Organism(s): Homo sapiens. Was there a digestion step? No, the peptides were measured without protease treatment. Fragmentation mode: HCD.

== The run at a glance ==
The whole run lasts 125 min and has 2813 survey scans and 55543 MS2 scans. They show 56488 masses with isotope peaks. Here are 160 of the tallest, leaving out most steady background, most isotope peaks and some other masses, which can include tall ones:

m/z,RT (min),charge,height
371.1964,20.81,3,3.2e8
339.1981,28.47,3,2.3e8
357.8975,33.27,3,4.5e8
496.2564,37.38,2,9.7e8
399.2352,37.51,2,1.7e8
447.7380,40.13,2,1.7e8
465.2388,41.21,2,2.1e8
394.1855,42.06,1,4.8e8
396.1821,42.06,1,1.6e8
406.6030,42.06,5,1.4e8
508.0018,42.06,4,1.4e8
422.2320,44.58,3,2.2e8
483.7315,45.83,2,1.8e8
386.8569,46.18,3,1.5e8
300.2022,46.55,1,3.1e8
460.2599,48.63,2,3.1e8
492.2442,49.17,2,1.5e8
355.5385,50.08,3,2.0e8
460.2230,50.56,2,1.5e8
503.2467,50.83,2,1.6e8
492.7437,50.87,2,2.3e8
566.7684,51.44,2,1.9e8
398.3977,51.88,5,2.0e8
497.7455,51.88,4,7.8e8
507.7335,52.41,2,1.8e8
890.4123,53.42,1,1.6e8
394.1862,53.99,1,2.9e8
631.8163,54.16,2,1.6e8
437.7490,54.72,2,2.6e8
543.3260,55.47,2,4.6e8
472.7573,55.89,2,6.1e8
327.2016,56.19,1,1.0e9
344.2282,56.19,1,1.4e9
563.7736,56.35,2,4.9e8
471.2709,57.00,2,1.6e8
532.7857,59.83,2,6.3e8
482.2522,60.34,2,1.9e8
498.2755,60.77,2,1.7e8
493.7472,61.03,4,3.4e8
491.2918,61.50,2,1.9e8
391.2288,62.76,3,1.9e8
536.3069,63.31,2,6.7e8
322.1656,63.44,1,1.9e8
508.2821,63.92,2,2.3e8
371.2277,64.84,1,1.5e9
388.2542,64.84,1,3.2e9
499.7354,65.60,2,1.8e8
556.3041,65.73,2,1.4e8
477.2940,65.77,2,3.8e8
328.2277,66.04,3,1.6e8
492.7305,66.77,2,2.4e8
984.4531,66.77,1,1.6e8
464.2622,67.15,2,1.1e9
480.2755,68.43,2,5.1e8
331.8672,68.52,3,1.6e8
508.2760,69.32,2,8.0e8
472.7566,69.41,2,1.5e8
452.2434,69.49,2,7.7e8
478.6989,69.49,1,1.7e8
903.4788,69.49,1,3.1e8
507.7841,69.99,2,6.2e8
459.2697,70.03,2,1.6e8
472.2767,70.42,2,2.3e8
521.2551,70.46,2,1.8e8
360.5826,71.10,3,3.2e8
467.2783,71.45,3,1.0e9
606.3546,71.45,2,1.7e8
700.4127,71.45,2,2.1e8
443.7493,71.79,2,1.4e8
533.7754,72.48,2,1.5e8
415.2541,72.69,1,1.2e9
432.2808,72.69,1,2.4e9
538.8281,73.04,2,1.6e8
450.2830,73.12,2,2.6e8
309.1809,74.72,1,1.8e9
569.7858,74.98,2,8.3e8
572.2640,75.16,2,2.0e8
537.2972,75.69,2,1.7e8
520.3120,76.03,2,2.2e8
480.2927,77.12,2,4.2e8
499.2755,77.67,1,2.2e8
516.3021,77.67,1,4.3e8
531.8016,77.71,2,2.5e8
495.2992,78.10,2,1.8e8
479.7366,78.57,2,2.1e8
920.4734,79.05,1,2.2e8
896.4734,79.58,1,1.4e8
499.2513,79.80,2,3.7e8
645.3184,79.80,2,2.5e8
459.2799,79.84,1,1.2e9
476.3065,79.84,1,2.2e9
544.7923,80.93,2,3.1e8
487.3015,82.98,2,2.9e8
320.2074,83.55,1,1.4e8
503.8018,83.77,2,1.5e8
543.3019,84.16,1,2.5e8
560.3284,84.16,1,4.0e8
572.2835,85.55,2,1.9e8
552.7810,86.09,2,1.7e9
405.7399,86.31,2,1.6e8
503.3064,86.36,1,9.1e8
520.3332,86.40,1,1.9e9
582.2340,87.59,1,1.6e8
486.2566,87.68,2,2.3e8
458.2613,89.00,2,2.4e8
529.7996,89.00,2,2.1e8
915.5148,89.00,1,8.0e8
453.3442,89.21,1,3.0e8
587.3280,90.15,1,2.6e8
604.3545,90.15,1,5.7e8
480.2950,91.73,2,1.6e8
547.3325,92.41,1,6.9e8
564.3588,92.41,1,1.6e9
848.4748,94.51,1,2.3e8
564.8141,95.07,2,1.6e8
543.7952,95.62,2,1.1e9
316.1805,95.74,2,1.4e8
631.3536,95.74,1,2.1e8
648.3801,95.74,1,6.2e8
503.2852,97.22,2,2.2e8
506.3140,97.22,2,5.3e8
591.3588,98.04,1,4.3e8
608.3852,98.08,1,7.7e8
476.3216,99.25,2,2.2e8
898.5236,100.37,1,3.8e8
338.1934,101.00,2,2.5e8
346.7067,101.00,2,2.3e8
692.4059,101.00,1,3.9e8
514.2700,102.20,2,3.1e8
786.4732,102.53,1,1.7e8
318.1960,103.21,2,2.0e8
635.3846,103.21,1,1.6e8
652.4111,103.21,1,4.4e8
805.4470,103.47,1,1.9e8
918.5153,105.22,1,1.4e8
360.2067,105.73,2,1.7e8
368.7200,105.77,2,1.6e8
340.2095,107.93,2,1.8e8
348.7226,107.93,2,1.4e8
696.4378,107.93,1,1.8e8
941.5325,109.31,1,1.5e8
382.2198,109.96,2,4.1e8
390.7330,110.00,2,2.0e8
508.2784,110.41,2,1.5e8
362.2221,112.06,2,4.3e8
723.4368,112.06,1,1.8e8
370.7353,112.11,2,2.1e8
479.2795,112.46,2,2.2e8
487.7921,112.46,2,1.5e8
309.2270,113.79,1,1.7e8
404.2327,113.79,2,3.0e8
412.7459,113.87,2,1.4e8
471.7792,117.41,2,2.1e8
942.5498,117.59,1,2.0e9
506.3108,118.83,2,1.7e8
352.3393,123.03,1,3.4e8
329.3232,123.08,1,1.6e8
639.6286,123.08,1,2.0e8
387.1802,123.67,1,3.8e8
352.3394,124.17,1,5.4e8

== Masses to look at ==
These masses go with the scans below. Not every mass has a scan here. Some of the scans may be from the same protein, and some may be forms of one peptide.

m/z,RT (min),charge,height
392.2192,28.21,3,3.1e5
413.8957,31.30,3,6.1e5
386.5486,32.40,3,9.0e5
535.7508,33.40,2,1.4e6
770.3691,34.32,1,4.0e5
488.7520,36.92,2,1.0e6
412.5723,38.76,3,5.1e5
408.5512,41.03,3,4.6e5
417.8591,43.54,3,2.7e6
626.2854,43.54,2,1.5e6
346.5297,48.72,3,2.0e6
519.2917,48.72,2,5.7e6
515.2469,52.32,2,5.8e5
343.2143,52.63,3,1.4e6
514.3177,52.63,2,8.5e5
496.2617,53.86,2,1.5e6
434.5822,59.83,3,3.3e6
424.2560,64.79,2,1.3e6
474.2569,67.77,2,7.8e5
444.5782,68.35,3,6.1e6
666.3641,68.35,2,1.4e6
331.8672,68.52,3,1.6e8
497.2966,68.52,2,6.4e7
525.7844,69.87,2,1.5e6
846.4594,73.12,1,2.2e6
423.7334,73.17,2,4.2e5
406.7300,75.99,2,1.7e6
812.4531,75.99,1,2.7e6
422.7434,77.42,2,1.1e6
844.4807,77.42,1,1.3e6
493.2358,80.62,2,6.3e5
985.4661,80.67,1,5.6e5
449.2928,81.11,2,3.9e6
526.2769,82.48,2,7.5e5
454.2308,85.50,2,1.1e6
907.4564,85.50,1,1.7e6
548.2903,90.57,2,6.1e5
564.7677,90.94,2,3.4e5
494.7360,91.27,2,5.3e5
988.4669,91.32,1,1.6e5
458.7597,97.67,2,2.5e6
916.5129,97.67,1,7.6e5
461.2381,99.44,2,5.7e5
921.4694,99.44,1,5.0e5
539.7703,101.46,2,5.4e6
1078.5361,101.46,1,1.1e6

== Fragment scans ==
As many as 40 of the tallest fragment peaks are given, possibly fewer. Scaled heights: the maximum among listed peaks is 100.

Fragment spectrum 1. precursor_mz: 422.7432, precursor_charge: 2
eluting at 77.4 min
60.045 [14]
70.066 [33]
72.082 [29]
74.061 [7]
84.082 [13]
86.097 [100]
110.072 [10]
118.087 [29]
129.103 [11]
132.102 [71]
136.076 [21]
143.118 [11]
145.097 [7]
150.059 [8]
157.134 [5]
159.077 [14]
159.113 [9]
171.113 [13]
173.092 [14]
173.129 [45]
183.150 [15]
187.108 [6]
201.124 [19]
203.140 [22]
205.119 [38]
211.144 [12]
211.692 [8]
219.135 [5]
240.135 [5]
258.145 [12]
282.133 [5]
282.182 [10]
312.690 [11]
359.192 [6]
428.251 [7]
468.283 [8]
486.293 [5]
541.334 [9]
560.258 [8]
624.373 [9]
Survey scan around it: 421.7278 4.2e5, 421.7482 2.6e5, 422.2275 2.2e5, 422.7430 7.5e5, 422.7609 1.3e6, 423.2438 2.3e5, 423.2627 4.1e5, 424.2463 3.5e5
Assignment: TVGTPIASV
Reliability: 95%
Protein: 26S proteasome non-ATPase regulatory subunit 1 (PSMD1, Q99460)
Fragment annotation: imm. L/I at 86.10, a2 at 173.13, y2 at 205.12, imm. P at 70.07, imm. V at 72.08, y1 at 118.09, b2 at 201.12, int PI-CO at 183.15, int GT at 159.08, imm. S at 60.05, int PI at 211.14, b3 at 258.15, int PIA at 282.18, y5-H2O at 468.28, a1 at 74.06, b4 at 359.19, y2-H2O at 187.11, b3-H2O at 240.14, y5 at 486.29

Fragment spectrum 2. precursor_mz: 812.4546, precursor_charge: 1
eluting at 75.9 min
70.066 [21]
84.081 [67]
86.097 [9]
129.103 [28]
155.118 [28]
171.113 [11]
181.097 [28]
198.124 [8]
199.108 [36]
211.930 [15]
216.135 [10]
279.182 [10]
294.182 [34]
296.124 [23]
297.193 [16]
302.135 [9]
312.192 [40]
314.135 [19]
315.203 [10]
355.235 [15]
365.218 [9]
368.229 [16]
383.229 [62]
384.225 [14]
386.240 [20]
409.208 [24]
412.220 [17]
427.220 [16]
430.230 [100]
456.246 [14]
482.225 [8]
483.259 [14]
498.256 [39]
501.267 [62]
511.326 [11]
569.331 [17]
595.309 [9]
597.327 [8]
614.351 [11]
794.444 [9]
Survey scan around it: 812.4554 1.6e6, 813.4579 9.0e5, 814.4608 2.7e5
Assignment: ALGSTAPPV
Reliability: 90%
Protein: Mucin-1 (MUC1, P15941)
Fragment annotation: b5 at 430.23, y4 at 383.23, b6 at 501.27, y3 at 312.19, y3-H2O at 294.18, imm. P at 70.07, b5-H2O at 412.22, b6-H2O at 483.26, precursor-H2O at 794.44, imm. L/I at 86.10, y4-H2O at 365.22

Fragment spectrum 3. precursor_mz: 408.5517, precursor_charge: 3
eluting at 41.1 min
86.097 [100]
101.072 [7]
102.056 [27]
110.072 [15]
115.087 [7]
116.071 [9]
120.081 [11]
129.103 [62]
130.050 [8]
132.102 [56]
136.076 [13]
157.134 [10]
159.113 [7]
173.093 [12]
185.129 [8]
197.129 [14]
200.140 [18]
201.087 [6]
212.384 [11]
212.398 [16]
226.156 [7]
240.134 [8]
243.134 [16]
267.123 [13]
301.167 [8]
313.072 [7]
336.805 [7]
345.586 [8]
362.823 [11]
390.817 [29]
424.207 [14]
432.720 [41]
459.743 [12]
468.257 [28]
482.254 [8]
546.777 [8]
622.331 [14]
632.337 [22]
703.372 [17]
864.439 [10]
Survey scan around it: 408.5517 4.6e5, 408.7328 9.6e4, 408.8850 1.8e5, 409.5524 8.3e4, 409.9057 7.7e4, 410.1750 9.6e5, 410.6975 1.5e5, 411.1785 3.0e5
Assignment: KEQVHQGGVEL
Reliability: 90%
Protein: Kinetochore protein Spc24 (SPC24, Q8NBT2)
Fragment annotation: imm. L/I at 86.10, y1 at 132.10, b8²⁺ at 432.72, imm. E at 102.06, y2-H2O at 243.13, imm. H at 110.07, b8-NH3²⁺ at 424.21, b5 at 622.33, b8 at 864.44, b2-H2O at 240.13, b10²⁺ at 546.78, b9²⁺ at 482.25, imm. Q at 101.07

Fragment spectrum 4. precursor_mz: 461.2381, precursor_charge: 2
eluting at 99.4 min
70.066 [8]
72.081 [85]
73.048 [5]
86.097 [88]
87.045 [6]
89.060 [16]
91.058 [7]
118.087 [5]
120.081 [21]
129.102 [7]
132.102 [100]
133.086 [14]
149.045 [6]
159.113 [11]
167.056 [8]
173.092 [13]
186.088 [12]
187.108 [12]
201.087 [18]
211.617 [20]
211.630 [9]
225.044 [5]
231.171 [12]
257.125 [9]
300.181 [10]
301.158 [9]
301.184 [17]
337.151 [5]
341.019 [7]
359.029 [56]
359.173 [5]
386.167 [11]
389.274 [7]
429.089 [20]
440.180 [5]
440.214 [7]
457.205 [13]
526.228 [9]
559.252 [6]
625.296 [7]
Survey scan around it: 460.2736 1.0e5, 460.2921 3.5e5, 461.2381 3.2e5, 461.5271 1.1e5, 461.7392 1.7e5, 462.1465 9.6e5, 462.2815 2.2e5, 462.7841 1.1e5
Assignment: AEANAFSVL
Reliability: 98%
Protein: Cytochrome b-c1 complex subunit 2, mitochondrial (UQCRC2, P22695)
Fragment annotation: y1 at 132.10, imm. L/I at 86.10, imm. V at 72.08, imm. F at 120.08, b2 at 201.09, b5 at 457.21, a2 at 173.09, y2 at 231.17, int AN at 186.09, int SV at 187.11, int SV-CO at 159.11, b4 at 386.17, int ANA at 257.13, b5-NH3 at 440.18

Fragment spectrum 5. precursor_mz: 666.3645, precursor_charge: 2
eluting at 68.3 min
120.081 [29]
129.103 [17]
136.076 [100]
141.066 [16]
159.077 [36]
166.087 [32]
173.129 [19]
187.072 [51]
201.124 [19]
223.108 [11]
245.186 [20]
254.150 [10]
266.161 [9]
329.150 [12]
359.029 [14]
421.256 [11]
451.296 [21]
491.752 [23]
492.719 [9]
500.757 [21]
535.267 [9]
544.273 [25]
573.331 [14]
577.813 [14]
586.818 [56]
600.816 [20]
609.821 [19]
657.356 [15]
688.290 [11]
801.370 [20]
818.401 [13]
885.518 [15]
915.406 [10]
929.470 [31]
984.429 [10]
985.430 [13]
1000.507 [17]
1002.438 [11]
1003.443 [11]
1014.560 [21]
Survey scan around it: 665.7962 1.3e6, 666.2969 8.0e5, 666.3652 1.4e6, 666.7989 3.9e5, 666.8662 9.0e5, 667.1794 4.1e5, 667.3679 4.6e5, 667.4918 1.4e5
Assignment: GEEDTRLKASLL
Reliability: 99%
Protein: Kinetochore protein Spc24 (SPC24, Q8NBT2)
Fragment annotation: b2 at 187.07, a2 at 159.08, b8 at 929.47, b10²⁺ at 544.27, b9-H2O²⁺ at 491.75, b9²⁺ at 500.76, y8²⁺ at 451.30, b11²⁺ at 600.82, b7 at 801.37, y2 at 245.19, b9 at 1000.51, precursor-H2O²⁺ at 657.36, y10²⁺ at 573.33, b6 at 688.29, b10-H2O²⁺ at 535.27

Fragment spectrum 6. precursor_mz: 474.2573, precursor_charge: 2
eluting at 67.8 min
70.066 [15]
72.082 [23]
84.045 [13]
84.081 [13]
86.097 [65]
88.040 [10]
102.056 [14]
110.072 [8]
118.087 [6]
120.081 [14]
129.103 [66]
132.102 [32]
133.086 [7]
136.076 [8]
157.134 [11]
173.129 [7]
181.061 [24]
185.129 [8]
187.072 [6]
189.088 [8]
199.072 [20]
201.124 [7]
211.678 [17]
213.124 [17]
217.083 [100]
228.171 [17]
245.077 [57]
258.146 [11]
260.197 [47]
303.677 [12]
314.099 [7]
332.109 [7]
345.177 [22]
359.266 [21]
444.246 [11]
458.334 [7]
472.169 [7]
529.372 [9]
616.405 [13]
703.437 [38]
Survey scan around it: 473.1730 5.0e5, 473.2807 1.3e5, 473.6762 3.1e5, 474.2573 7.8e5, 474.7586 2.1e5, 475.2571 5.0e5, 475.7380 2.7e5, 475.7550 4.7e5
Assignment: DESSAVVKL
Reliability: 99%
Protein: Nidogen-2 (NID2, Q14112)
Fragment annotation: a2 at 217.08, imm. L/I at 86.10, b2 at 245.08, y2 at 260.20, y7 at 703.44, y1 at 132.10, imm. V at 72.08, int SSAV at 345.18, y3 at 359.27, int VK at 228.17, imm. E at 102.06, imm. E-H2O at 84.05, y6 at 616.41, imm. K-NH3 at 84.08, int SAV at 258.15, a1 at 88.04, y5 at 529.37, y4 at 458.33, b3-H2O at 314.10, b3 at 332.11, b5-H2O at 472.17

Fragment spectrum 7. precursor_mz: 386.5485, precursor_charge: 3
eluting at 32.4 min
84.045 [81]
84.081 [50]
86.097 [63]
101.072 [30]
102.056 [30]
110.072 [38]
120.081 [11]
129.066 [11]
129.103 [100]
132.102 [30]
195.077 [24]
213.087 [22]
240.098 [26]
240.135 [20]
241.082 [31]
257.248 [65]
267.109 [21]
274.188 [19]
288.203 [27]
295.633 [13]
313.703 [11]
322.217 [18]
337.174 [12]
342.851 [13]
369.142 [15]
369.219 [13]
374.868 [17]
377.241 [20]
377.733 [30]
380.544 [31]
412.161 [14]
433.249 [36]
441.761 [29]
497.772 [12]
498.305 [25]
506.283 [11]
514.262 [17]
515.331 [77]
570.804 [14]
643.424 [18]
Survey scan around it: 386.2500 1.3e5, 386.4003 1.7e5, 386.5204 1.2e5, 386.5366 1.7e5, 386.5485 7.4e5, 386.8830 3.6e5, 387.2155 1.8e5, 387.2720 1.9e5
Assignment: QEEQKQVRL
Reliability: 99%
Protein: Coiled-coil domain-containing protein 34 (CCDC34, Q96HJ3)
Fragment annotation: imm. E-H2O at 84.05, y4 at 515.33, imm. L/I at 86.10, imm. K-NH3 at 84.08, b2-NH3 at 241.08, precursor-H2O³⁺ at 380.54, a1 at 101.07, y1 at 132.10, imm. E at 102.06, y6-NH3²⁺ at 377.73, y7-H2O²⁺ at 441.76, y2 at 288.20, b2-H2O at 240.10, y4-NH3 at 498.31, y5²⁺ at 322.22, y5 at 643.42, int EQKQ at 514.26, b3-H2O at 369.14, y8-H2O²⁺ at 506.28, y5-NH3²⁺ at 313.70

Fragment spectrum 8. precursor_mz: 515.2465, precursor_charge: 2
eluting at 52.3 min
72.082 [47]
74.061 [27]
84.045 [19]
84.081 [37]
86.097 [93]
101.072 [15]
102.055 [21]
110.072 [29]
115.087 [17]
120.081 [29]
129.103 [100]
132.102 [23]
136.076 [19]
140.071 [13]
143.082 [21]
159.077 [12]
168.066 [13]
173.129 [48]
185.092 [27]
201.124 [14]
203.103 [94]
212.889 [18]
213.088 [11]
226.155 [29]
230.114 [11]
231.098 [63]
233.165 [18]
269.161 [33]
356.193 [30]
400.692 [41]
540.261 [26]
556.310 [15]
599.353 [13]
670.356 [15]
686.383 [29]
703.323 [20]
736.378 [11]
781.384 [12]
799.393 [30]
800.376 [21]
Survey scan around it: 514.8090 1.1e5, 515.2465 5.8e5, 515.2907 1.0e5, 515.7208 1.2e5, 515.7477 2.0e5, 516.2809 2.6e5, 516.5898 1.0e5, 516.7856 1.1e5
Assignment: TEENSLSHL
Reliability: 99%
Protein: Golgin subfamily B member 1 (GOLGB1, Q14789)
Fragment annotation: a2 at 203.10, imm. L/I at 86.10, b2 at 231.10, int SL-CO at 173.13, y2 at 269.16, y3 at 356.19, y7 at 799.39, imm. H at 110.07, a1 at 74.06, y1 at 132.10, imm. E at 102.06, imm. E-H2O at 84.05, y6 at 670.36, y5 at 556.31, int SL at 201.12, y7-H2O at 781.38, b2-H2O at 213.09

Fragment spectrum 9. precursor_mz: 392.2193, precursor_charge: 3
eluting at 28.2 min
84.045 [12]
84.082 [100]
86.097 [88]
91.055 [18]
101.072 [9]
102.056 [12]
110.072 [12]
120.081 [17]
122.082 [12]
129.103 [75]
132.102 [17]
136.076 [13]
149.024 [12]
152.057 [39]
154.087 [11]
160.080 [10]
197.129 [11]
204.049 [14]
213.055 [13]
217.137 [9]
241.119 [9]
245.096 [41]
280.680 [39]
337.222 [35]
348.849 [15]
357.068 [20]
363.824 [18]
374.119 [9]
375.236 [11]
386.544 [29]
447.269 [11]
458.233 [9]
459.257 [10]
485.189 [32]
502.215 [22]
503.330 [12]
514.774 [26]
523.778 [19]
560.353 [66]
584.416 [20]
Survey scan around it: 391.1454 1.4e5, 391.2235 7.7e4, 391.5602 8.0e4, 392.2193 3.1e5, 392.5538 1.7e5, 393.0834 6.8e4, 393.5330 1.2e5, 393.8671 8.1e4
Assignment: KEEDIGKRSL
Reliability: 99%
Protein: Calcium-independent phospholipase A2-gamma (PNPLA8, Q9NP80)
Fragment annotation: imm. K-NH3 at 84.08, imm. L/I at 86.10, y5 at 560.35, y5²⁺ at 280.68, y6²⁺ at 337.22, b4-NH3 at 485.19, precursor-NH3³⁺ at 386.54, y9-H2O²⁺ at 514.77, b4 at 502.22, y9²⁺ at 523.78, y1 at 132.10, imm. E-H2O at 84.05, imm. E at 102.06, y4 at 503.33, y3 at 375.24, y8²⁺ at 459.26, b2-NH3 at 241.12, int EED at 374.12

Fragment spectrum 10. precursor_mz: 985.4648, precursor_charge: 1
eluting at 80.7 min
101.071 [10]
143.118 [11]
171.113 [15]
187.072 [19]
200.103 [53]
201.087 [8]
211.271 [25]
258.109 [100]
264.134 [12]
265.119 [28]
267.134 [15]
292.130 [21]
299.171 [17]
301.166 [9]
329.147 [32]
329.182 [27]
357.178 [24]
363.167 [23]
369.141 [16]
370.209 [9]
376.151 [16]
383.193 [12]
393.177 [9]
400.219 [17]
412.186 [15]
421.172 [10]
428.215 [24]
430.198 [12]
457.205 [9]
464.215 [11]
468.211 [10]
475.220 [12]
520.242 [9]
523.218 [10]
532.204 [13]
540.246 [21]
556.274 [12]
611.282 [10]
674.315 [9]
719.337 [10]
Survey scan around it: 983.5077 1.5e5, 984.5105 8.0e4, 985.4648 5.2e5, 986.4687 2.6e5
Assignment: GEAVAQYTF
Reliability: 99%
Protein: Vinexin (SORBS3, O60504)
Fragment annotation: b3 at 258.11, a4 at 329.18, b5 at 428.22, b4 at 357.18, int AQY at 363.17, y4-H2O at 540.25, b2 at 187.07, int VAQ at 299.17, a5 at 400.22, y2 at 267.13, y3-H2O at 412.19, y3 at 430.20, b6 at 556.27, int AQYT at 464.22, imm. Q at 101.07, y5-H2O at 611.28, b7 at 719.34, int AVAQ at 370.21, int QYT at 393.18

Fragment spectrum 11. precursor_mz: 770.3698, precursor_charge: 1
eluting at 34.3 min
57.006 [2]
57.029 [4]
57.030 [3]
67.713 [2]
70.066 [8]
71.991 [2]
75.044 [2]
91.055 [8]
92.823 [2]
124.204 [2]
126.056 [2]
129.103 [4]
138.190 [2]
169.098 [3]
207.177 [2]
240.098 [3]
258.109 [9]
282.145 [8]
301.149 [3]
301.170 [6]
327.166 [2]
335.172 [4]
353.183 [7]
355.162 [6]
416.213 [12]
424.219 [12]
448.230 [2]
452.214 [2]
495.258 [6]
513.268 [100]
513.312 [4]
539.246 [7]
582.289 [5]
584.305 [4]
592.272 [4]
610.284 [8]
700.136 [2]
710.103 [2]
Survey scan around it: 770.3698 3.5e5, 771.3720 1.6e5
Assignment: GEAPPSAAA
Reliability: 75%
Other candidates: GAEPPSAAA (20%)
The evidence is split between these peptides.
Protein: Homeobox protein Hox-A13 (HOXA13, P31271), if the peptide is right
Fragment annotation (best match): y6 at 513.27, a5 at 424.22, y5 at 416.21, b3 at 258.11, int PPS at 282.15, b7 at 610.28, imm. P at 70.07, b6 at 539.25, int APPS at 353.18, y6-H2O at 495.26, b4 at 355.16, a7 at 582.29, b7-H2O at 592.27, y7 at 584.31, y4-H2O at 301.15, int AP at 169.10, a4 at 327.17, b5 at 452.21

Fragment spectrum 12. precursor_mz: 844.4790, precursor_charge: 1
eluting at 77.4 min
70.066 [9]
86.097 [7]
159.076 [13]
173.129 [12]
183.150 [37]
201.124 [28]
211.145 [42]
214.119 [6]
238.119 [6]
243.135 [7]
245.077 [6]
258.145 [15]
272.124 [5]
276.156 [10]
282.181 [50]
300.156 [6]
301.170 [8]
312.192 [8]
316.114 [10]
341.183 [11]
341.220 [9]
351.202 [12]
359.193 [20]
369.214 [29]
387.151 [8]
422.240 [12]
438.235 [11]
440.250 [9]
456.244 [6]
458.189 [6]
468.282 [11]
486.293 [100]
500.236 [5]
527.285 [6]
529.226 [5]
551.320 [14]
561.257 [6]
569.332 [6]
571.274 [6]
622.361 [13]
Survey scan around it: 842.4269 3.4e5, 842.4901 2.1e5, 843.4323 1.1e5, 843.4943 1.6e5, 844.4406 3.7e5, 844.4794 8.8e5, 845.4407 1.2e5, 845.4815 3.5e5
Same neutral mass as scan 1, at another charge and at about the same time. The peaks in common include that scan's b2, b3, b4 and y5.
Assignment: TVGTPIASV
Reliability: 90%
Other candidates: LSGTPLVSA (5%)
The evidence is split between these peptides.
Protein: 26S proteasome non-ATPase regulatory subunit 1 (PSMD1, Q99460)
Fragment annotation (best match): y5 at 486.29, int PIA at 282.18, int PI at 211.15, int PI-CO at 183.15, int GTPI at 369.21, b2 at 201.12, b4 at 359.19, b3 at 258.15, b6-H2O at 551.32, int GT at 159.08, b7-H2O at 622.36, a2 at 173.13, y5-H2O at 468.28, b5-H2O at 438.24, b4-H2O at 341.18, y3 at 276.16, imm. P at 70.07, int TPI at 312.19, imm. L/I at 86.10, b5 at 456.24, b6 at 569.33

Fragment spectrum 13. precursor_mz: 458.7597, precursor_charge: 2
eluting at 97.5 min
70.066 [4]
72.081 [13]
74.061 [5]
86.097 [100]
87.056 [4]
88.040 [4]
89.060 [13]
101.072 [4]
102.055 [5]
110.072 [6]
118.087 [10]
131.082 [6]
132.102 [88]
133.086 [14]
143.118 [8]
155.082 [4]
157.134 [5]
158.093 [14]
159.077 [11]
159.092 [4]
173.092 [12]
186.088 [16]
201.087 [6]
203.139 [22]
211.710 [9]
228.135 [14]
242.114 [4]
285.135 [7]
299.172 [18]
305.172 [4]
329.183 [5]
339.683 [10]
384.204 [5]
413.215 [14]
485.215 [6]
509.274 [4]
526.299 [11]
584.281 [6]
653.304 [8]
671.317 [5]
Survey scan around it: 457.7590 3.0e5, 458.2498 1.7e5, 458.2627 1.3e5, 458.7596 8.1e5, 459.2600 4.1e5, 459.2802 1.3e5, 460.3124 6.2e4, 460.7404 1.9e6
Assignment: NAINITSAL
Reliability: 99%
Protein: Epsilon-sarcoglycan (SGCE, O43556)
Fragment annotation: imm. L/I at 86.10, y1 at 132.10, y2 at 203.14, b3 at 299.17, b2 at 186.09, b4 at 413.22, int IN at 228.14, a2 at 158.09, int SA at 159.08, b5 at 526.30, int SA-CO at 131.08, int NIT at 329.18, imm. T at 74.06, a1 at 87.06, b5-NH3 at 509.27

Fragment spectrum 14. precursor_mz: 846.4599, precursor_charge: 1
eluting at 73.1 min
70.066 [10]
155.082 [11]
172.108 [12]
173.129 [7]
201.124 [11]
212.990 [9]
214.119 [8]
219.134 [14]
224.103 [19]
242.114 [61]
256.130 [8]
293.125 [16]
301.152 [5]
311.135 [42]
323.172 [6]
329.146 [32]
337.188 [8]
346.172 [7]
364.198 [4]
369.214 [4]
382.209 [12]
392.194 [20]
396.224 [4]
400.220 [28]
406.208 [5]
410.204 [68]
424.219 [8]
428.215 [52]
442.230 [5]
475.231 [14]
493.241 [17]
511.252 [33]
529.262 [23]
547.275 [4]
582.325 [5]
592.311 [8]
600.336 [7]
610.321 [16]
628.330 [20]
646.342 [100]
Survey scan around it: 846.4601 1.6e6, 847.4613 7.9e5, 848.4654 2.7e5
Assignment: SLPGSSVTV
Reliability: 99%
Protein: Zinc finger protein 536 (ZNF536, O15090)
Fragment annotation: y7 at 646.34, int PGS at 242.11, int PGSSV at 428.22, b6-H2O at 511.25, int PGSS at 329.15, b6 at 529.26, b7 at 628.33, int PGS-H2O at 224.10, b7-H2O at 610.32, y2 at 219.13, b2 at 201.12, imm. P at 70.07, b4-H2O at 337.19, b5-H2O at 424.22, a2 at 173.13, a7 at 600.34, b5 at 442.23

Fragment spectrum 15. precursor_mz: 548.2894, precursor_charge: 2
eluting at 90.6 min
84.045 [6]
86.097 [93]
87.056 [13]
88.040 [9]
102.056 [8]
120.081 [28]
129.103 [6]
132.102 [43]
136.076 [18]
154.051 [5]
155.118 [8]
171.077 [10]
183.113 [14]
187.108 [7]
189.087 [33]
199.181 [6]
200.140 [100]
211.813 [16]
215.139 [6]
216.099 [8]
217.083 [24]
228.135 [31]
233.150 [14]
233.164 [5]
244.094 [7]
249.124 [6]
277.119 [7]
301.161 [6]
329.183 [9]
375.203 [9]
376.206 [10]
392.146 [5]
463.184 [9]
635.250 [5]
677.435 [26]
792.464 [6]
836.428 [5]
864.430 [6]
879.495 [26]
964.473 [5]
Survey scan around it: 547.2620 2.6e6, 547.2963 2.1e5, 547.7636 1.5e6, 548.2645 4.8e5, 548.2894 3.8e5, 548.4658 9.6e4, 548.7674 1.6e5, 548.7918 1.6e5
Assignment: SESDIRYLL
Reliability: 99%
Protein: Protein fem-1 homolog B (FEM1B, Q9UK73)
Fragment annotation: imm. L/I at 86.10, y1 at 132.10, a2 at 189.09, y5 at 677.44, y7 at 879.50, b2 at 217.08, imm. Y at 136.08, imm. D at 88.04, imm. E at 102.06, y6 at 792.46, imm. E-H2O at 84.05, b8 at 964.47

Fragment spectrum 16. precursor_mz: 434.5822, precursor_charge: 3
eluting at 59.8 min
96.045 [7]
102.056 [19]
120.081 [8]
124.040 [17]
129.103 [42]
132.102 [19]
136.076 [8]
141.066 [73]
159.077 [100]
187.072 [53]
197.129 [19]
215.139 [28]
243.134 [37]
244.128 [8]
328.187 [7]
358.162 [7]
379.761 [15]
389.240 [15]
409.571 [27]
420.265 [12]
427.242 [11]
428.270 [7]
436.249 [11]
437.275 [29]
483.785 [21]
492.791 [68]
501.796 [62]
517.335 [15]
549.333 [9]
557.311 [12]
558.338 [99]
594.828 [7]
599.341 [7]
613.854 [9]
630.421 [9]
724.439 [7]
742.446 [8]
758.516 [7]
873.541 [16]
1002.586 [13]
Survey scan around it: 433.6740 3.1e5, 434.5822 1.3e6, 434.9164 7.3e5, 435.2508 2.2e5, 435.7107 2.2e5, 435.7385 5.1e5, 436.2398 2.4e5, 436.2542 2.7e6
Assignment: GEIEDKLKKEL
Reliability: 99%
Protein: Golgin subfamily B member 1 (GOLGB1, Q14789)
Fragment annotation: a2 at 159.08, y9²⁺ at 558.34, y8-H2O²⁺ at 492.79, y8²⁺ at 501.80, b2 at 187.07, y2-H2O at 243.13, y7²⁺ at 437.28, imm. E at 102.06, y1 at 132.10, y7 at 873.54, y6²⁺ at 379.76, y4 at 517.34, y3 at 389.24, y8 at 1002.59, y10-H2O²⁺ at 613.85, y5 at 630.42, y9-H2O²⁺ at 549.33, int DK at 244.13, int IED at 358.16, y6 at 758.52, y7-H2O²⁺ at 428.27

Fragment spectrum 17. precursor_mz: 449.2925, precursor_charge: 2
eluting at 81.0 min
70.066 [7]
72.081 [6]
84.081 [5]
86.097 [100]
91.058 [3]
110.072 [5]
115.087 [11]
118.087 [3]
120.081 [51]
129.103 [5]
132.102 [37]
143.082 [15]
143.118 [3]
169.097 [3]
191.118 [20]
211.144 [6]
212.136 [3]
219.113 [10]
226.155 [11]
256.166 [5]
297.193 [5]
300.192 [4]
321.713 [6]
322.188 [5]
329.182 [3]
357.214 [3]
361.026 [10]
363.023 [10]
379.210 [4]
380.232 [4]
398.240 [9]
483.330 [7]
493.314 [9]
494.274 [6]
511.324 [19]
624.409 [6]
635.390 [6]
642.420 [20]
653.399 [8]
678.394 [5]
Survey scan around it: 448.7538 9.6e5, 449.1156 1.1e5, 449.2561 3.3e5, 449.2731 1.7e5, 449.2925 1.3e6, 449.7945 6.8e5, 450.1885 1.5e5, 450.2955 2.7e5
Assignment: AALPKATIL
Reliability: 98%
Protein: Leucine-rich repeat-containing protein 59 (LRRC59, Q96AG4)
Fragment annotation: imm. L/I at 86.10, y1 at 132.10, y6 at 642.42, int PKATI at 511.32, b2 at 143.08, int PK at 226.16, a2 at 115.09, int PKAT at 398.24, b7 at 653.40, imm. P at 70.07, y6²⁺ at 321.71, y6-H2O at 624.41, int LP at 211.14, b7-H2O at 635.39, imm. K-NH3 at 84.08, int PKA at 297.19, b3 at 256.17
Likely interfering peptide: FAALHGPAL, charge 2, m/z 448.75; its peaks: b2 at 219.11, y3 at 300.19, y4 at 357.21, y5 at 494.27, y7 at 678.39

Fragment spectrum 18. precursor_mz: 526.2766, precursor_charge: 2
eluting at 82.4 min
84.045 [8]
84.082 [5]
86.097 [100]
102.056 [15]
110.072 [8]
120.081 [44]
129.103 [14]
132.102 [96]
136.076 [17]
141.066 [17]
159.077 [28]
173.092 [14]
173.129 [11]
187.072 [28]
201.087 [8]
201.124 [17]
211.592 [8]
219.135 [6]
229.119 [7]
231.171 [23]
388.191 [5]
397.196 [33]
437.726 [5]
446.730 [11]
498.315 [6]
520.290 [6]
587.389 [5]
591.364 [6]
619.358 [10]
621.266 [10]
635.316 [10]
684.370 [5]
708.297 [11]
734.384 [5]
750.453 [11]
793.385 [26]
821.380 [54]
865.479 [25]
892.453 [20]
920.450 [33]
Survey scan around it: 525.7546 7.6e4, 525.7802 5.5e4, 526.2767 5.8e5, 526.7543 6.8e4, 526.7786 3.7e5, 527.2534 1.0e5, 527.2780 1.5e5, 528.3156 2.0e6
Assignment: GEDYRSLVI
Reliability: 99%
Protein: Synapsin-3 (SYN3, O14994)
Fragment annotation: imm. L/I at 86.10, y1 at 132.10, b7 at 821.38, b8 at 920.45, b2 at 187.07, a2 at 159.08, a7 at 793.39, y7 at 865.48, y2 at 231.17, a8 at 892.45, imm. Y at 136.08, int SL at 201.12, imm. E at 102.06, int SL-CO at 173.13, b6 at 708.30, y6 at 750.45, b5 at 621.27, imm. E-H2O at 84.05, int YRSL at 520.29, y5 at 587.39

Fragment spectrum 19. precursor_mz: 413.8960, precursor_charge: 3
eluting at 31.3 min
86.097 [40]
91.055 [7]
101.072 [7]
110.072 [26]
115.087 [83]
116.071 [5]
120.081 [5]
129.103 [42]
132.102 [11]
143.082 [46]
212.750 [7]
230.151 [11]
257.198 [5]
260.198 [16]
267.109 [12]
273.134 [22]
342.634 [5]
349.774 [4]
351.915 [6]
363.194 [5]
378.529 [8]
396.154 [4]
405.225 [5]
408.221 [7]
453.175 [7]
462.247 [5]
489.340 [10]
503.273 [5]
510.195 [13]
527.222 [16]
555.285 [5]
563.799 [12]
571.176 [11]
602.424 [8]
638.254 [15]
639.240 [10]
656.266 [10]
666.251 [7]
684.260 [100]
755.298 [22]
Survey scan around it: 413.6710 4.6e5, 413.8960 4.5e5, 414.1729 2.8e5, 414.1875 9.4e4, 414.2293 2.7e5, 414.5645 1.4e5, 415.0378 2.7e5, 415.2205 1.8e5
Assignment: HEEGGQLTKKL
Reliability: 99%
Protein: Mitochondrial disaggregase (CLPB, Q9H078)
Fragment annotation: imm. L/I at 86.10, imm. H at 110.07, y2 at 260.20, b6 at 638.25, b5 at 510.20, b2 at 267.11, y1 at 132.10, y4 at 489.34, y5 at 602.42, b4 at 453.18, precursor-NH3³⁺ at 408.22, imm. Q at 101.07, b3 at 396.15

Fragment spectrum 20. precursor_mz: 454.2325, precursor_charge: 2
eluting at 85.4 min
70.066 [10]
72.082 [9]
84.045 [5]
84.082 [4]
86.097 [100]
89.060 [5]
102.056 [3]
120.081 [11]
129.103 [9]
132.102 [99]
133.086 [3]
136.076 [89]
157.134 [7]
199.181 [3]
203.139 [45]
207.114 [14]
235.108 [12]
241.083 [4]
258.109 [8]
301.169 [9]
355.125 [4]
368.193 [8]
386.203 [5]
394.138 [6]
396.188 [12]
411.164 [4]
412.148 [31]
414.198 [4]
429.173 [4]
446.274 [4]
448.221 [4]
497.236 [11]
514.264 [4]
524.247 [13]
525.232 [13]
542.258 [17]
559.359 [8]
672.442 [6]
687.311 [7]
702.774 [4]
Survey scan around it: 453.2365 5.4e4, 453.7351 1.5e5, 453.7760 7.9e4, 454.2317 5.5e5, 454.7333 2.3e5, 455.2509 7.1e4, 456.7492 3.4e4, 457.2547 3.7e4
Assignment: QEGGGLYAL
Reliability: 99%
Protein: 26S proteasome non-ATPase regulatory subunit 1 (PSMD1, Q99460)
Fragment annotation: imm. L/I at 86.10, y1 at 132.10, imm. Y at 136.08, y2 at 203.14, b5-NH3 at 412.15, b6 at 542.26, int YA-CO at 207.11, b6-H2O at 524.25, b6-NH3 at 525.23, int YA at 235.11, b2 at 258.11, b7-H2O at 687.31, imm. E-H2O at 84.05, a6 at 514.26, b5-H2O at 411.16, b4-NH3 at 355.13, b2-NH3 at 241.08, b5 at 429.17, imm. E at 102.06

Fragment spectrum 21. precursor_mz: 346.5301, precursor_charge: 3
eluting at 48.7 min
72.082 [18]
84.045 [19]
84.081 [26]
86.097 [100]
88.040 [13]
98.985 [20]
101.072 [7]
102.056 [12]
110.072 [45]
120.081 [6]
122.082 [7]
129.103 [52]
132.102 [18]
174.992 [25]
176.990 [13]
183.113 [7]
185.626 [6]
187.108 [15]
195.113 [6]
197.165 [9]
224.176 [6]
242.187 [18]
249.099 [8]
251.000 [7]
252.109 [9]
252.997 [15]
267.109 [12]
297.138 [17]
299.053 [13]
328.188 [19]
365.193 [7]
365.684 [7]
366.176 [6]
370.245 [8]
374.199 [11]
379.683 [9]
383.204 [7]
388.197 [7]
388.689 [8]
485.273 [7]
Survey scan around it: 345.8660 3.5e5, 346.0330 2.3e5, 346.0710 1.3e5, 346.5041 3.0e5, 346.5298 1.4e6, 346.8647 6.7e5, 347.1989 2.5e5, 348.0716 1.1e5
Assignment: KLQDGNHLL
Reliability: 98%
Protein: Glutathione S-transferase A4 (GSTA4, O15217)
Fragment annotation: imm. L/I at 86.10, imm. H at 110.07, imm. K-NH3 at 84.08, imm. Q-NH3 at 84.05, y1 at 132.10, b2 at 242.19, imm. D at 88.04, b7-NH3²⁺ at 388.69, b3 at 370.25, b7-H2O²⁺ at 388.20, int NHL at 365.19, imm. Q at 101.07, b4 at 485.27, b2-H2O at 224.18, b3²⁺ at 185.63

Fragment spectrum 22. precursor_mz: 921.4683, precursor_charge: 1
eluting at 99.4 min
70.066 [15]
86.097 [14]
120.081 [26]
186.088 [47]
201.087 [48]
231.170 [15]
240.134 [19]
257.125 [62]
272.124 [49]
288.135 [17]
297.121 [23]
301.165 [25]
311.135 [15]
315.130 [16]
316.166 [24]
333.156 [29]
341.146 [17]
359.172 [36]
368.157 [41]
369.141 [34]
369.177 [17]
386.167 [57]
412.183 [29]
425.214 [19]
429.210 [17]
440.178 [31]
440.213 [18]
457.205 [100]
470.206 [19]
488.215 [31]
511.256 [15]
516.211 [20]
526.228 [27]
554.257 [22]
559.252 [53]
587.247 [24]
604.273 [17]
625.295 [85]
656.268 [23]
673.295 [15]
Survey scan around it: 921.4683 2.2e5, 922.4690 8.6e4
The same neutral mass as scan 4, at another charge and at about the same time. Recurring here: that scan's b2, b4, b5 and y2.
Assignment: AEANAFSVL
Reliability: 99%
Protein: Cytochrome b-c1 complex subunit 2, mitochondrial (UQCRC2, P22695)
Fragment annotation: b5 at 457.21, int ANA at 257.13, b4 at 386.17, b3 at 272.12, b2 at 201.09, b4-H2O at 368.16, b4-NH3 at 369.14, b5-NH3 at 440.18, int NAF at 333.16, imm. F at 120.08, b6-NH3 at 587.25, int EAN-H2O at 297.12, b6 at 604.27, a5 at 429.21, int EAN at 315.13, b7-H2O at 673.30, y2 at 231.17, imm. L/I at 86.10

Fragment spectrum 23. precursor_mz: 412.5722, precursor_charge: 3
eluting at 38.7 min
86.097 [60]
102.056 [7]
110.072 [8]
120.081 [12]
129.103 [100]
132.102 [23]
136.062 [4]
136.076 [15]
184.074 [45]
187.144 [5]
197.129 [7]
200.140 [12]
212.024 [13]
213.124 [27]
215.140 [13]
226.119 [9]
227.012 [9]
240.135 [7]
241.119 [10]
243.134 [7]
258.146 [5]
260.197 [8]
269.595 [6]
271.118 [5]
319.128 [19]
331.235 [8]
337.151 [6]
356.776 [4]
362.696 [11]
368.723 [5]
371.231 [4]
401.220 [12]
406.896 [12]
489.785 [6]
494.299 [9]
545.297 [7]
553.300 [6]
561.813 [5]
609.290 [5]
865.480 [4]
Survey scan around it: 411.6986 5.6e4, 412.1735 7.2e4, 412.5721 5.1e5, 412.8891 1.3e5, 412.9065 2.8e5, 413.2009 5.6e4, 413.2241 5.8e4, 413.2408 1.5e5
Assignment: KELENKYAKL
Reliability: 99%
Protein: Golgin subfamily B member 1 (GOLGB1, Q14789)
Fragment annotation: imm. L/I at 86.10, y1 at 132.10, imm. Y at 136.08, precursor-NH3³⁺ at 406.90, b2-NH3 at 241.12, y4 at 494.30, y3 at 331.24, y2 at 260.20, imm. E at 102.06, b2-H2O at 240.14, y9-H2O²⁺ at 545.30, y8²⁺ at 489.79, y6²⁺ at 368.72, b2 at 258.15, y7 at 865.48, b3 at 371.23

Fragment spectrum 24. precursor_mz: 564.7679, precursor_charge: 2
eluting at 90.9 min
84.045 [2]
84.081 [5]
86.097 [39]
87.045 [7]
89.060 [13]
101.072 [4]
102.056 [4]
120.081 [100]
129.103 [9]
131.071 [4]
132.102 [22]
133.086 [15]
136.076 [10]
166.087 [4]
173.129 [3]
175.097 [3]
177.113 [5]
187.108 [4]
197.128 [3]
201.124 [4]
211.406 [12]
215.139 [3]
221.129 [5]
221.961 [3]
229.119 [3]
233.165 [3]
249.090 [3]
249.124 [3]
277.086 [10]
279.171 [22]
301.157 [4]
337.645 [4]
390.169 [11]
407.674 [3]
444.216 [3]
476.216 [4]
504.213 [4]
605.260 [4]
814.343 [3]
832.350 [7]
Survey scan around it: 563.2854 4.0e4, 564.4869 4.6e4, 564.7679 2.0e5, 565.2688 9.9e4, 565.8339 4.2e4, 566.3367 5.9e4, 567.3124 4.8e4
Assignment: M[Oxidation]EINTSGTFL
Reliability: 99%
Protein: DNA replication complex GINS protein PSF2 (GINS2, Q9Y248)
Fragment annotation: imm. F at 120.08, imm. L/I at 86.10, y1 at 132.10, y2 at 279.17, b3 at 390.17, b2 at 277.09, b8-H2O at 832.35, int TF-CO at 221.13, a4 at 476.22, b5 at 605.26, b4 at 504.21, imm. E at 102.06, a2 at 249.09, int TF at 249.12, imm. E-H2O at 84.05

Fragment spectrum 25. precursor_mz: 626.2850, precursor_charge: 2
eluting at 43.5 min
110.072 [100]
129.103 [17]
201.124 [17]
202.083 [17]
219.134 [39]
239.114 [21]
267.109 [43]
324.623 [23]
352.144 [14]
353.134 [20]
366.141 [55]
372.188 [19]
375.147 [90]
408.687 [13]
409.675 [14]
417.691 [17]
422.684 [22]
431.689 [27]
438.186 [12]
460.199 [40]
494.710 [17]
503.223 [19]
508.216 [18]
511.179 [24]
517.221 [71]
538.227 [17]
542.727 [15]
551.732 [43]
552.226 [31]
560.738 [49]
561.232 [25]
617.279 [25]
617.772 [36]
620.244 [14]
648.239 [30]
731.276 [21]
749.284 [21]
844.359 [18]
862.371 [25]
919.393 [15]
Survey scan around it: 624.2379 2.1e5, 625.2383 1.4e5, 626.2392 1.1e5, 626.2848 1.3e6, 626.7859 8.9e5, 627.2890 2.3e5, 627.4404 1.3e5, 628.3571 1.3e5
Assignment: HEEDHTLGNSL
Reliability: 99%
Protein: DNA-directed RNA polymerases I and III subunit RPAC2 (POLR1D, P0DPB6)
Fragment annotation: imm. H at 110.07, b6²⁺ at 375.15, b9²⁺ at 517.22, b6-H2O²⁺ at 366.14, b10²⁺ at 560.74, b10-H2O²⁺ at 551.73, b2 at 267.11, b8²⁺ at 460.20, y2 at 219.13, precursor-NH3²⁺ at 617.77, b10-NH3²⁺ at 552.23, b5 at 648.24, b7²⁺ at 431.69, precursor-H2O²⁺ at 617.28, b7 at 862.37, b4 at 511.18, b5²⁺ at 324.62, b7-H2O²⁺ at 422.68, b6 at 749.28, b6-H2O at 731.28, a2 at 239.11, y4-H2O at 372.19, b9-H2O²⁺ at 508.22, b7-H2O at 844.36, int NS at 202.08, y2-H2O at 201.12, b8 at 919.39, a5 at 620.24

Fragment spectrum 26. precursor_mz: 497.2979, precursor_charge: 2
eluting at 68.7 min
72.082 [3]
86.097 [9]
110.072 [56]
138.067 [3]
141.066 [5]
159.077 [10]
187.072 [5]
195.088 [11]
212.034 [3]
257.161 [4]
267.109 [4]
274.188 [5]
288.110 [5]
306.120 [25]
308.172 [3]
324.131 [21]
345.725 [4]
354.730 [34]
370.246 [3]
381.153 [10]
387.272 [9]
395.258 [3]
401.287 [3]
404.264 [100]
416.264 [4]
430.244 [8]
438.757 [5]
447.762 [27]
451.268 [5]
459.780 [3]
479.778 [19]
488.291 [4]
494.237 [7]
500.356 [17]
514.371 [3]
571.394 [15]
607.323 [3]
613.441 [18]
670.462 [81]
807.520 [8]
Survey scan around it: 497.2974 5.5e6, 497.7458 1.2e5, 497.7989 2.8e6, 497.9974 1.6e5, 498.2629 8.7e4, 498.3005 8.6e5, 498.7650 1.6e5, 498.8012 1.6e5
Assignment: GEHGLIIRV
Reliability: 99%
Protein: Nardilysin (NRDC, O43847)
Fragment annotation: y7²⁺ at 404.26, y6 at 670.46, imm. H at 110.07, b3-H2O at 306.12, b3 at 324.13, y5 at 613.44, y4 at 500.36, int HG at 195.09, b4 at 381.15, a2 at 159.08, y3 at 387.27, imm. L/I at 86.10, y7 at 807.52, b8-NH3²⁺ at 430.24, b5 at 494.24, y2 at 274.19, b2 at 187.07, b8²⁺ at 438.76, precursor-H2O²⁺ at 488.29, y2-NH3 at 257.16, int EH at 267.11, int HGL at 308.17, y8-H2O²⁺ at 459.78, imm. V at 72.08, b6 at 607.32, y3-NH3 at 370.25

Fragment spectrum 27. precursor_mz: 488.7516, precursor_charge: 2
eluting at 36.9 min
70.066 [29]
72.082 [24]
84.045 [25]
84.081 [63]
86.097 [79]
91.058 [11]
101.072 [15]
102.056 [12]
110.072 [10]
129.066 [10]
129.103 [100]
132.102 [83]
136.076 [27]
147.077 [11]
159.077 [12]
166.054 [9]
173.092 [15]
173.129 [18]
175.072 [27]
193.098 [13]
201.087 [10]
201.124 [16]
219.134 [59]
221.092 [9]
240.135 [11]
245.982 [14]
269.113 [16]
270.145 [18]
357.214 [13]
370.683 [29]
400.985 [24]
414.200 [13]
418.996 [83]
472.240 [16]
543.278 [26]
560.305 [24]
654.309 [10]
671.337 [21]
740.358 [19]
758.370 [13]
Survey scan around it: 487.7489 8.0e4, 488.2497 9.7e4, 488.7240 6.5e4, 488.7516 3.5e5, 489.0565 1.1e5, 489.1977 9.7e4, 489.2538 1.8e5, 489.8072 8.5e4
Assignment: KEVDAQSSL
Reliability: 99%
Protein: Nesprin-1 (SYNE1, Q8NF91)
Fragment annotation: y1 at 132.10, imm. L/I at 86.10, imm. K-NH3 at 84.08, y2 at 219.13, b7-H2O²⁺ at 370.68, int SS at 175.07, b5 at 543.28, imm. E-H2O at 84.05, imm. V at 72.08, b6 at 671.34, b7-H2O at 740.36, b4 at 472.24, y2-H2O at 201.12, imm. Q at 101.07, b3 at 357.21, b8-H2O²⁺ at 414.20, b7 at 758.37, imm. E at 102.06, int SS-CO at 147.08, b2-H2O at 240.14, b6-NH3 at 654.31

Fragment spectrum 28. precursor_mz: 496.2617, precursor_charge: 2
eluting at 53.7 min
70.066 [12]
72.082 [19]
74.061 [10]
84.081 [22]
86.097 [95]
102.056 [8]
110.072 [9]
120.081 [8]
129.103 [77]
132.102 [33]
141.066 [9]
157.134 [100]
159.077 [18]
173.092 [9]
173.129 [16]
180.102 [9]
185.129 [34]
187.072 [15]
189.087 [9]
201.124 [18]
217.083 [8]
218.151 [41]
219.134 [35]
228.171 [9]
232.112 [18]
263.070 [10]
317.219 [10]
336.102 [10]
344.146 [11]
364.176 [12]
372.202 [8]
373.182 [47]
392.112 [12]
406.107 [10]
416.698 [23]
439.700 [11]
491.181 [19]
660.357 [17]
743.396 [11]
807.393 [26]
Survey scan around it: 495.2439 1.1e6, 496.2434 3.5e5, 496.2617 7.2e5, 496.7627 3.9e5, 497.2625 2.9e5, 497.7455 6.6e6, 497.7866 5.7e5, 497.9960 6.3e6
Assignment: ALM[Oxidation]DEVVKA
Reliability: 99%
Protein: Phosphoglycerate kinase 1 (PGK1, P00558)
Fragment annotation: a2 at 157.13, imm. L/I at 86.10, y2 at 218.15, b2 at 185.13, y7 at 807.39, imm. K-NH3 at 84.08, imm. V at 72.08, int M[Oxidation]DEV at 491.18, y2-NH3 at 201.12, y6 at 660.36, int M[Oxidation]DE at 392.11, y7-CH4SO at 743.40, int DEV at 344.15, y3 at 317.22, int M[Oxidation]D at 263.07, int VK at 228.17, imm. E at 102.06

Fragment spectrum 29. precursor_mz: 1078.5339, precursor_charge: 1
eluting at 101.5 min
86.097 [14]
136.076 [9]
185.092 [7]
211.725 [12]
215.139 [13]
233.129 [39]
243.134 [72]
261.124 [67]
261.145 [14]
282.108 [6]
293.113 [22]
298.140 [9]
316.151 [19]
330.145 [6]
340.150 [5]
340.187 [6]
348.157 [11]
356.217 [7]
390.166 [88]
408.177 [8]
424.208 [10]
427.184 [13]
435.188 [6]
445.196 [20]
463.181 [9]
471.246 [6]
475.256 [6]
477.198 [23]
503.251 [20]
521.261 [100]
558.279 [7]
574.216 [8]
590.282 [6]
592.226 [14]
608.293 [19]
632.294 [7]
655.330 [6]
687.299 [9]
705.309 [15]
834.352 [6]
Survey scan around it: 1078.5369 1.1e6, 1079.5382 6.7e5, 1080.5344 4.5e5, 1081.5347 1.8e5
Assignment: IEIDSPYEI
Reliability: 99%
Protein: Dolichyl-diphosphooligosaccharide--protein glycosyltransferase subunit 1 (RPN1, P04843)
Fragment annotation: y4 at 521.26, int PYE at 390.17, b2 at 243.13, int PY at 261.12, int PY-CO at 233.13, int SPYE at 477.20, int YE at 293.11, y4-H2O at 503.25, int EIDS at 445.20, y5 at 608.29, int IDS at 316.15, y6-H2O at 705.31, imm. L/I at 86.10, y2 at 261.15, a2 at 215.14, int SPY at 348.16, y3 at 424.21, imm. Y at 136.08, int DSPY at 463.18, int IDS-H2O at 298.14, b3 at 356.22, b5 at 558.28, int SP at 185.09, b4 at 471.25, int SPY-H2O at 330.15, y5-H2O at 590.28, b6 at 655.33

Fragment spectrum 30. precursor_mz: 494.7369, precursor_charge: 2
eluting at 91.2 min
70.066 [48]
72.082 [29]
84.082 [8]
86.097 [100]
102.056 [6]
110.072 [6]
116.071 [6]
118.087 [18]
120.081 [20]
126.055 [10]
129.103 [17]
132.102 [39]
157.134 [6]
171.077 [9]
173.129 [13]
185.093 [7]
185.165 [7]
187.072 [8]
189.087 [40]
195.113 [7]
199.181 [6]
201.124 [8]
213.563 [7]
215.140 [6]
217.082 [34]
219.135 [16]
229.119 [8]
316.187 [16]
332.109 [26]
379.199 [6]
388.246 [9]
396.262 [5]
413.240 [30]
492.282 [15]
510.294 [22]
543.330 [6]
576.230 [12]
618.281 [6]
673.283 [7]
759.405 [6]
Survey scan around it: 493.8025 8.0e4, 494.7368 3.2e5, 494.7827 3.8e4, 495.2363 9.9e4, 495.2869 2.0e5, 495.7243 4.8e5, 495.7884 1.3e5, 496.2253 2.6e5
Assignment: SEDFPPPSL
Reliability: 99%
Protein: TSC22 domain family protein 1 (TSC22D1, Q15714)
Fragment annotation: imm. L/I at 86.10, imm. P at 70.07, a2 at 189.09, y1 at 132.10, b2 at 217.08, y4 at 413.24, b3 at 332.11, y5 at 510.29, imm. F at 120.08, y3 at 316.19, y2 at 219.14, y5-H2O at 492.28, b5 at 576.23, y2-H2O at 201.12, b6 at 673.28, int PP at 195.11, int PS at 185.09, imm. E at 102.06, int PPPS at 379.20

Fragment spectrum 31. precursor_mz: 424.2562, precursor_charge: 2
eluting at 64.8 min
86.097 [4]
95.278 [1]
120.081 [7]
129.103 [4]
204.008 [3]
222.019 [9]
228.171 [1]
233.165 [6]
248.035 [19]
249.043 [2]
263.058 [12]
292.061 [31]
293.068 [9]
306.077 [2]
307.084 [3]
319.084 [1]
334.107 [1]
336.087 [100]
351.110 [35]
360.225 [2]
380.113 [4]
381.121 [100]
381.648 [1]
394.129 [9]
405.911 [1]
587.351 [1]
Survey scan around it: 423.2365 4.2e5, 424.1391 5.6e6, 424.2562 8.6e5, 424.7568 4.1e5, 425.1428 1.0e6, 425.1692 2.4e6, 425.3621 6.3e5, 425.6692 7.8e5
Assignment: FLGAVKNV
Reliability: 90%
Protein: Epsilon-sarcoglycan (SGCE, O43556)
Fragment annotation: imm. F at 120.08, a2 at 233.17, imm. L/I at 86.10, y3 at 360.23, y6 at 587.35

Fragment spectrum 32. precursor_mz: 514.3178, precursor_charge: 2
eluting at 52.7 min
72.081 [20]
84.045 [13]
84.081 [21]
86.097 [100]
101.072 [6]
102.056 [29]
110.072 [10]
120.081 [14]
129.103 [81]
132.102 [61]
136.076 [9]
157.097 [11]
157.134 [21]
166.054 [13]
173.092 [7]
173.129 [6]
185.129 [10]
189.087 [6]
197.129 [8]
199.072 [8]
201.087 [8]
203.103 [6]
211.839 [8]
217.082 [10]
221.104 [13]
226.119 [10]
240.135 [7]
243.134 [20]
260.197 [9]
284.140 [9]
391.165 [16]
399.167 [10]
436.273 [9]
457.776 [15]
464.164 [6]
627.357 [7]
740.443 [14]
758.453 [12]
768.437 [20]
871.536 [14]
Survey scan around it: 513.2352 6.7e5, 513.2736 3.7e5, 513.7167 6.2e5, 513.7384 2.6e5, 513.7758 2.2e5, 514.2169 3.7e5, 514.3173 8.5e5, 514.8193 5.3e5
Assignment: GVINRVEKI
Reliability: 95%
Protein: Phosphatidylinositol-3,5-bisphosphate 3-phosphatase MTMR2 (MTMR2, Q13614)
Fragment annotation: imm. L/I at 86.10, a2 at 129.10, y1 at 132.10, imm. E at 102.06, imm. K-NH3 at 84.08, b7 at 768.44, imm. V at 72.08, y6-H2O at 740.44, y7 at 871.54, imm. E-H2O at 84.05, y6 at 758.45, b2 at 157.10, y7²⁺ at 436.27, y2 at 260.20

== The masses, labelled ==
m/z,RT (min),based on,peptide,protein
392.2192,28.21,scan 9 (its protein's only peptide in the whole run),KEEDIGKRSL,PNPLA8 (rests on one peptide)
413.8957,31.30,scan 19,HEEGGQLTKKL,CLPB
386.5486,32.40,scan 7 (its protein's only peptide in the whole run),QEEQKQVRL,CCDC34 (rests on one peptide)
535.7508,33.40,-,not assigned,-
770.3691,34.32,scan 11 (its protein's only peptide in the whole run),GEAPPSAAA (uncertain),"HOXA13, if the peptide is right (rests on one peptide)"
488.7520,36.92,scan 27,KEVDAQSSL,SYNE1
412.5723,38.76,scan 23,KELENKYAKL,GOLGB1
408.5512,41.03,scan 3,KEQVHQGGVEL,SPC24
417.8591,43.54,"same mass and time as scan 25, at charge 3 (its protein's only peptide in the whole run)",HEEDHTLGNSL,POLR1D (rests on one peptide)
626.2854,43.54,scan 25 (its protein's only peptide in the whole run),HEEDHTLGNSL,POLR1D (rests on one peptide)
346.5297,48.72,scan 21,KLQDGNHLL,GSTA4
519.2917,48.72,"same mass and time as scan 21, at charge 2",KLQDGNHLL,GSTA4
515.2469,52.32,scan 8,TEENSLSHL,GOLGB1
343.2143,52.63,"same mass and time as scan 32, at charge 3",GVINRVEKI,MTMR2
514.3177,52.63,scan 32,GVINRVEKI,MTMR2
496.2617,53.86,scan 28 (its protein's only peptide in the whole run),ALM[Oxidation]DEVVKA,PGK1 (rests on one peptide)
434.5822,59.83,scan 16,GEIEDKLKKEL,GOLGB1
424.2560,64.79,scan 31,FLGAVKNV,SGCE
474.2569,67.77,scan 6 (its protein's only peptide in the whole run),DESSAVVKL,NID2 (rests on one peptide)
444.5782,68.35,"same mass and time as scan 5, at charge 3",GEEDTRLKASLL,SPC24
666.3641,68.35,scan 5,GEEDTRLKASLL,SPC24
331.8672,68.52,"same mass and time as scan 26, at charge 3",GEHGLIIRV,NRDC
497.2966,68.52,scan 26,GEHGLIIRV,NRDC
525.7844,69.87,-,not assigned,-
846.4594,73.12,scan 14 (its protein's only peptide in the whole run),SLPGSSVTV,ZNF536 (rests on one peptide)
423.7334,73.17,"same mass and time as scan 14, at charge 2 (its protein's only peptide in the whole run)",SLPGSSVTV,ZNF536 (rests on one peptide)
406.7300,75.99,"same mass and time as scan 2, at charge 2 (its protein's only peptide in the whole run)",ALGSTAPPV,MUC1 (rests on one peptide)
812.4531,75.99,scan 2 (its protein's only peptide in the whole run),ALGSTAPPV,MUC1 (rests on one peptide)
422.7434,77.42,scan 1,TVGTPIASV,PSMD1
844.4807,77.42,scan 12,TVGTPIASV,PSMD1
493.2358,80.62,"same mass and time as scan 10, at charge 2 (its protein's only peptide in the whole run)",GEAVAQYTF,SORBS3 (rests on one peptide)
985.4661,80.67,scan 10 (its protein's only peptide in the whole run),GEAVAQYTF,SORBS3 (rests on one peptide)
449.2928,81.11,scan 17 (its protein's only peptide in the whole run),AALPKATIL,LRRC59 (rests on one peptide)
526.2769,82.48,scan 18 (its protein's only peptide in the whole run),GEDYRSLVI,SYN3 (rests on one peptide)
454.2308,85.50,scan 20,QEGGGLYAL,PSMD1
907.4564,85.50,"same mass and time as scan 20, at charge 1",QEGGGLYAL,PSMD1
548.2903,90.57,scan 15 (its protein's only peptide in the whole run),SESDIRYLL,FEM1B (rests on one peptide)
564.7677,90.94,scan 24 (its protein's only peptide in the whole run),M[Oxidation]EINTSGTFL,GINS2 (rests on one peptide)
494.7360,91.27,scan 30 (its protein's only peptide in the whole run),SEDFPPPSL,TSC22D1 (rests on one peptide)
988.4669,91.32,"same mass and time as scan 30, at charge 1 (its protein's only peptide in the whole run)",SEDFPPPSL,TSC22D1 (rests on one peptide)
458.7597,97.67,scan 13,NAINITSAL,SGCE
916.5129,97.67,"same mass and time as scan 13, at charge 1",NAINITSAL,SGCE
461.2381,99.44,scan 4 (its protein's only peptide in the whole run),AEANAFSVL,UQCRC2 (rests on one peptide)
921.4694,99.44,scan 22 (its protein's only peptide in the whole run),AEANAFSVL,UQCRC2 (rests on one peptide)
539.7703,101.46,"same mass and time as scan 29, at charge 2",IEIDSPYEI,RPN1
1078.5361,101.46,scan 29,IEIDSPYEI,RPN1

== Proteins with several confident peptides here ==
- Scans 1, 12 and 20: 2 peptides of 26S proteasome non-ATPase regulatory subunit 1 (PSMD1, Q99460). These scans cover residues 270-278 and 438-446 of its 953 residues.
- Scans 3 and 5: 2 peptides of Kinetochore protein Spc24 (SPC24, Q8NBT2). These scans cover residues 70-80 and 91-102 of its 197 residues.
- Scans 8, 16 and 23: 3 peptides of Golgin subfamily B member 1 (GOLGB1, Q14789). These scans cover residues 2563-2572, 2674-2684 and 2795-2803 of its 3259 residues.
- Scans 13 and 31: 2 peptides of Epsilon-sarcoglycan (SGCE, O43556). These scans cover residues 183-190 and 197-205 of its 437 residues.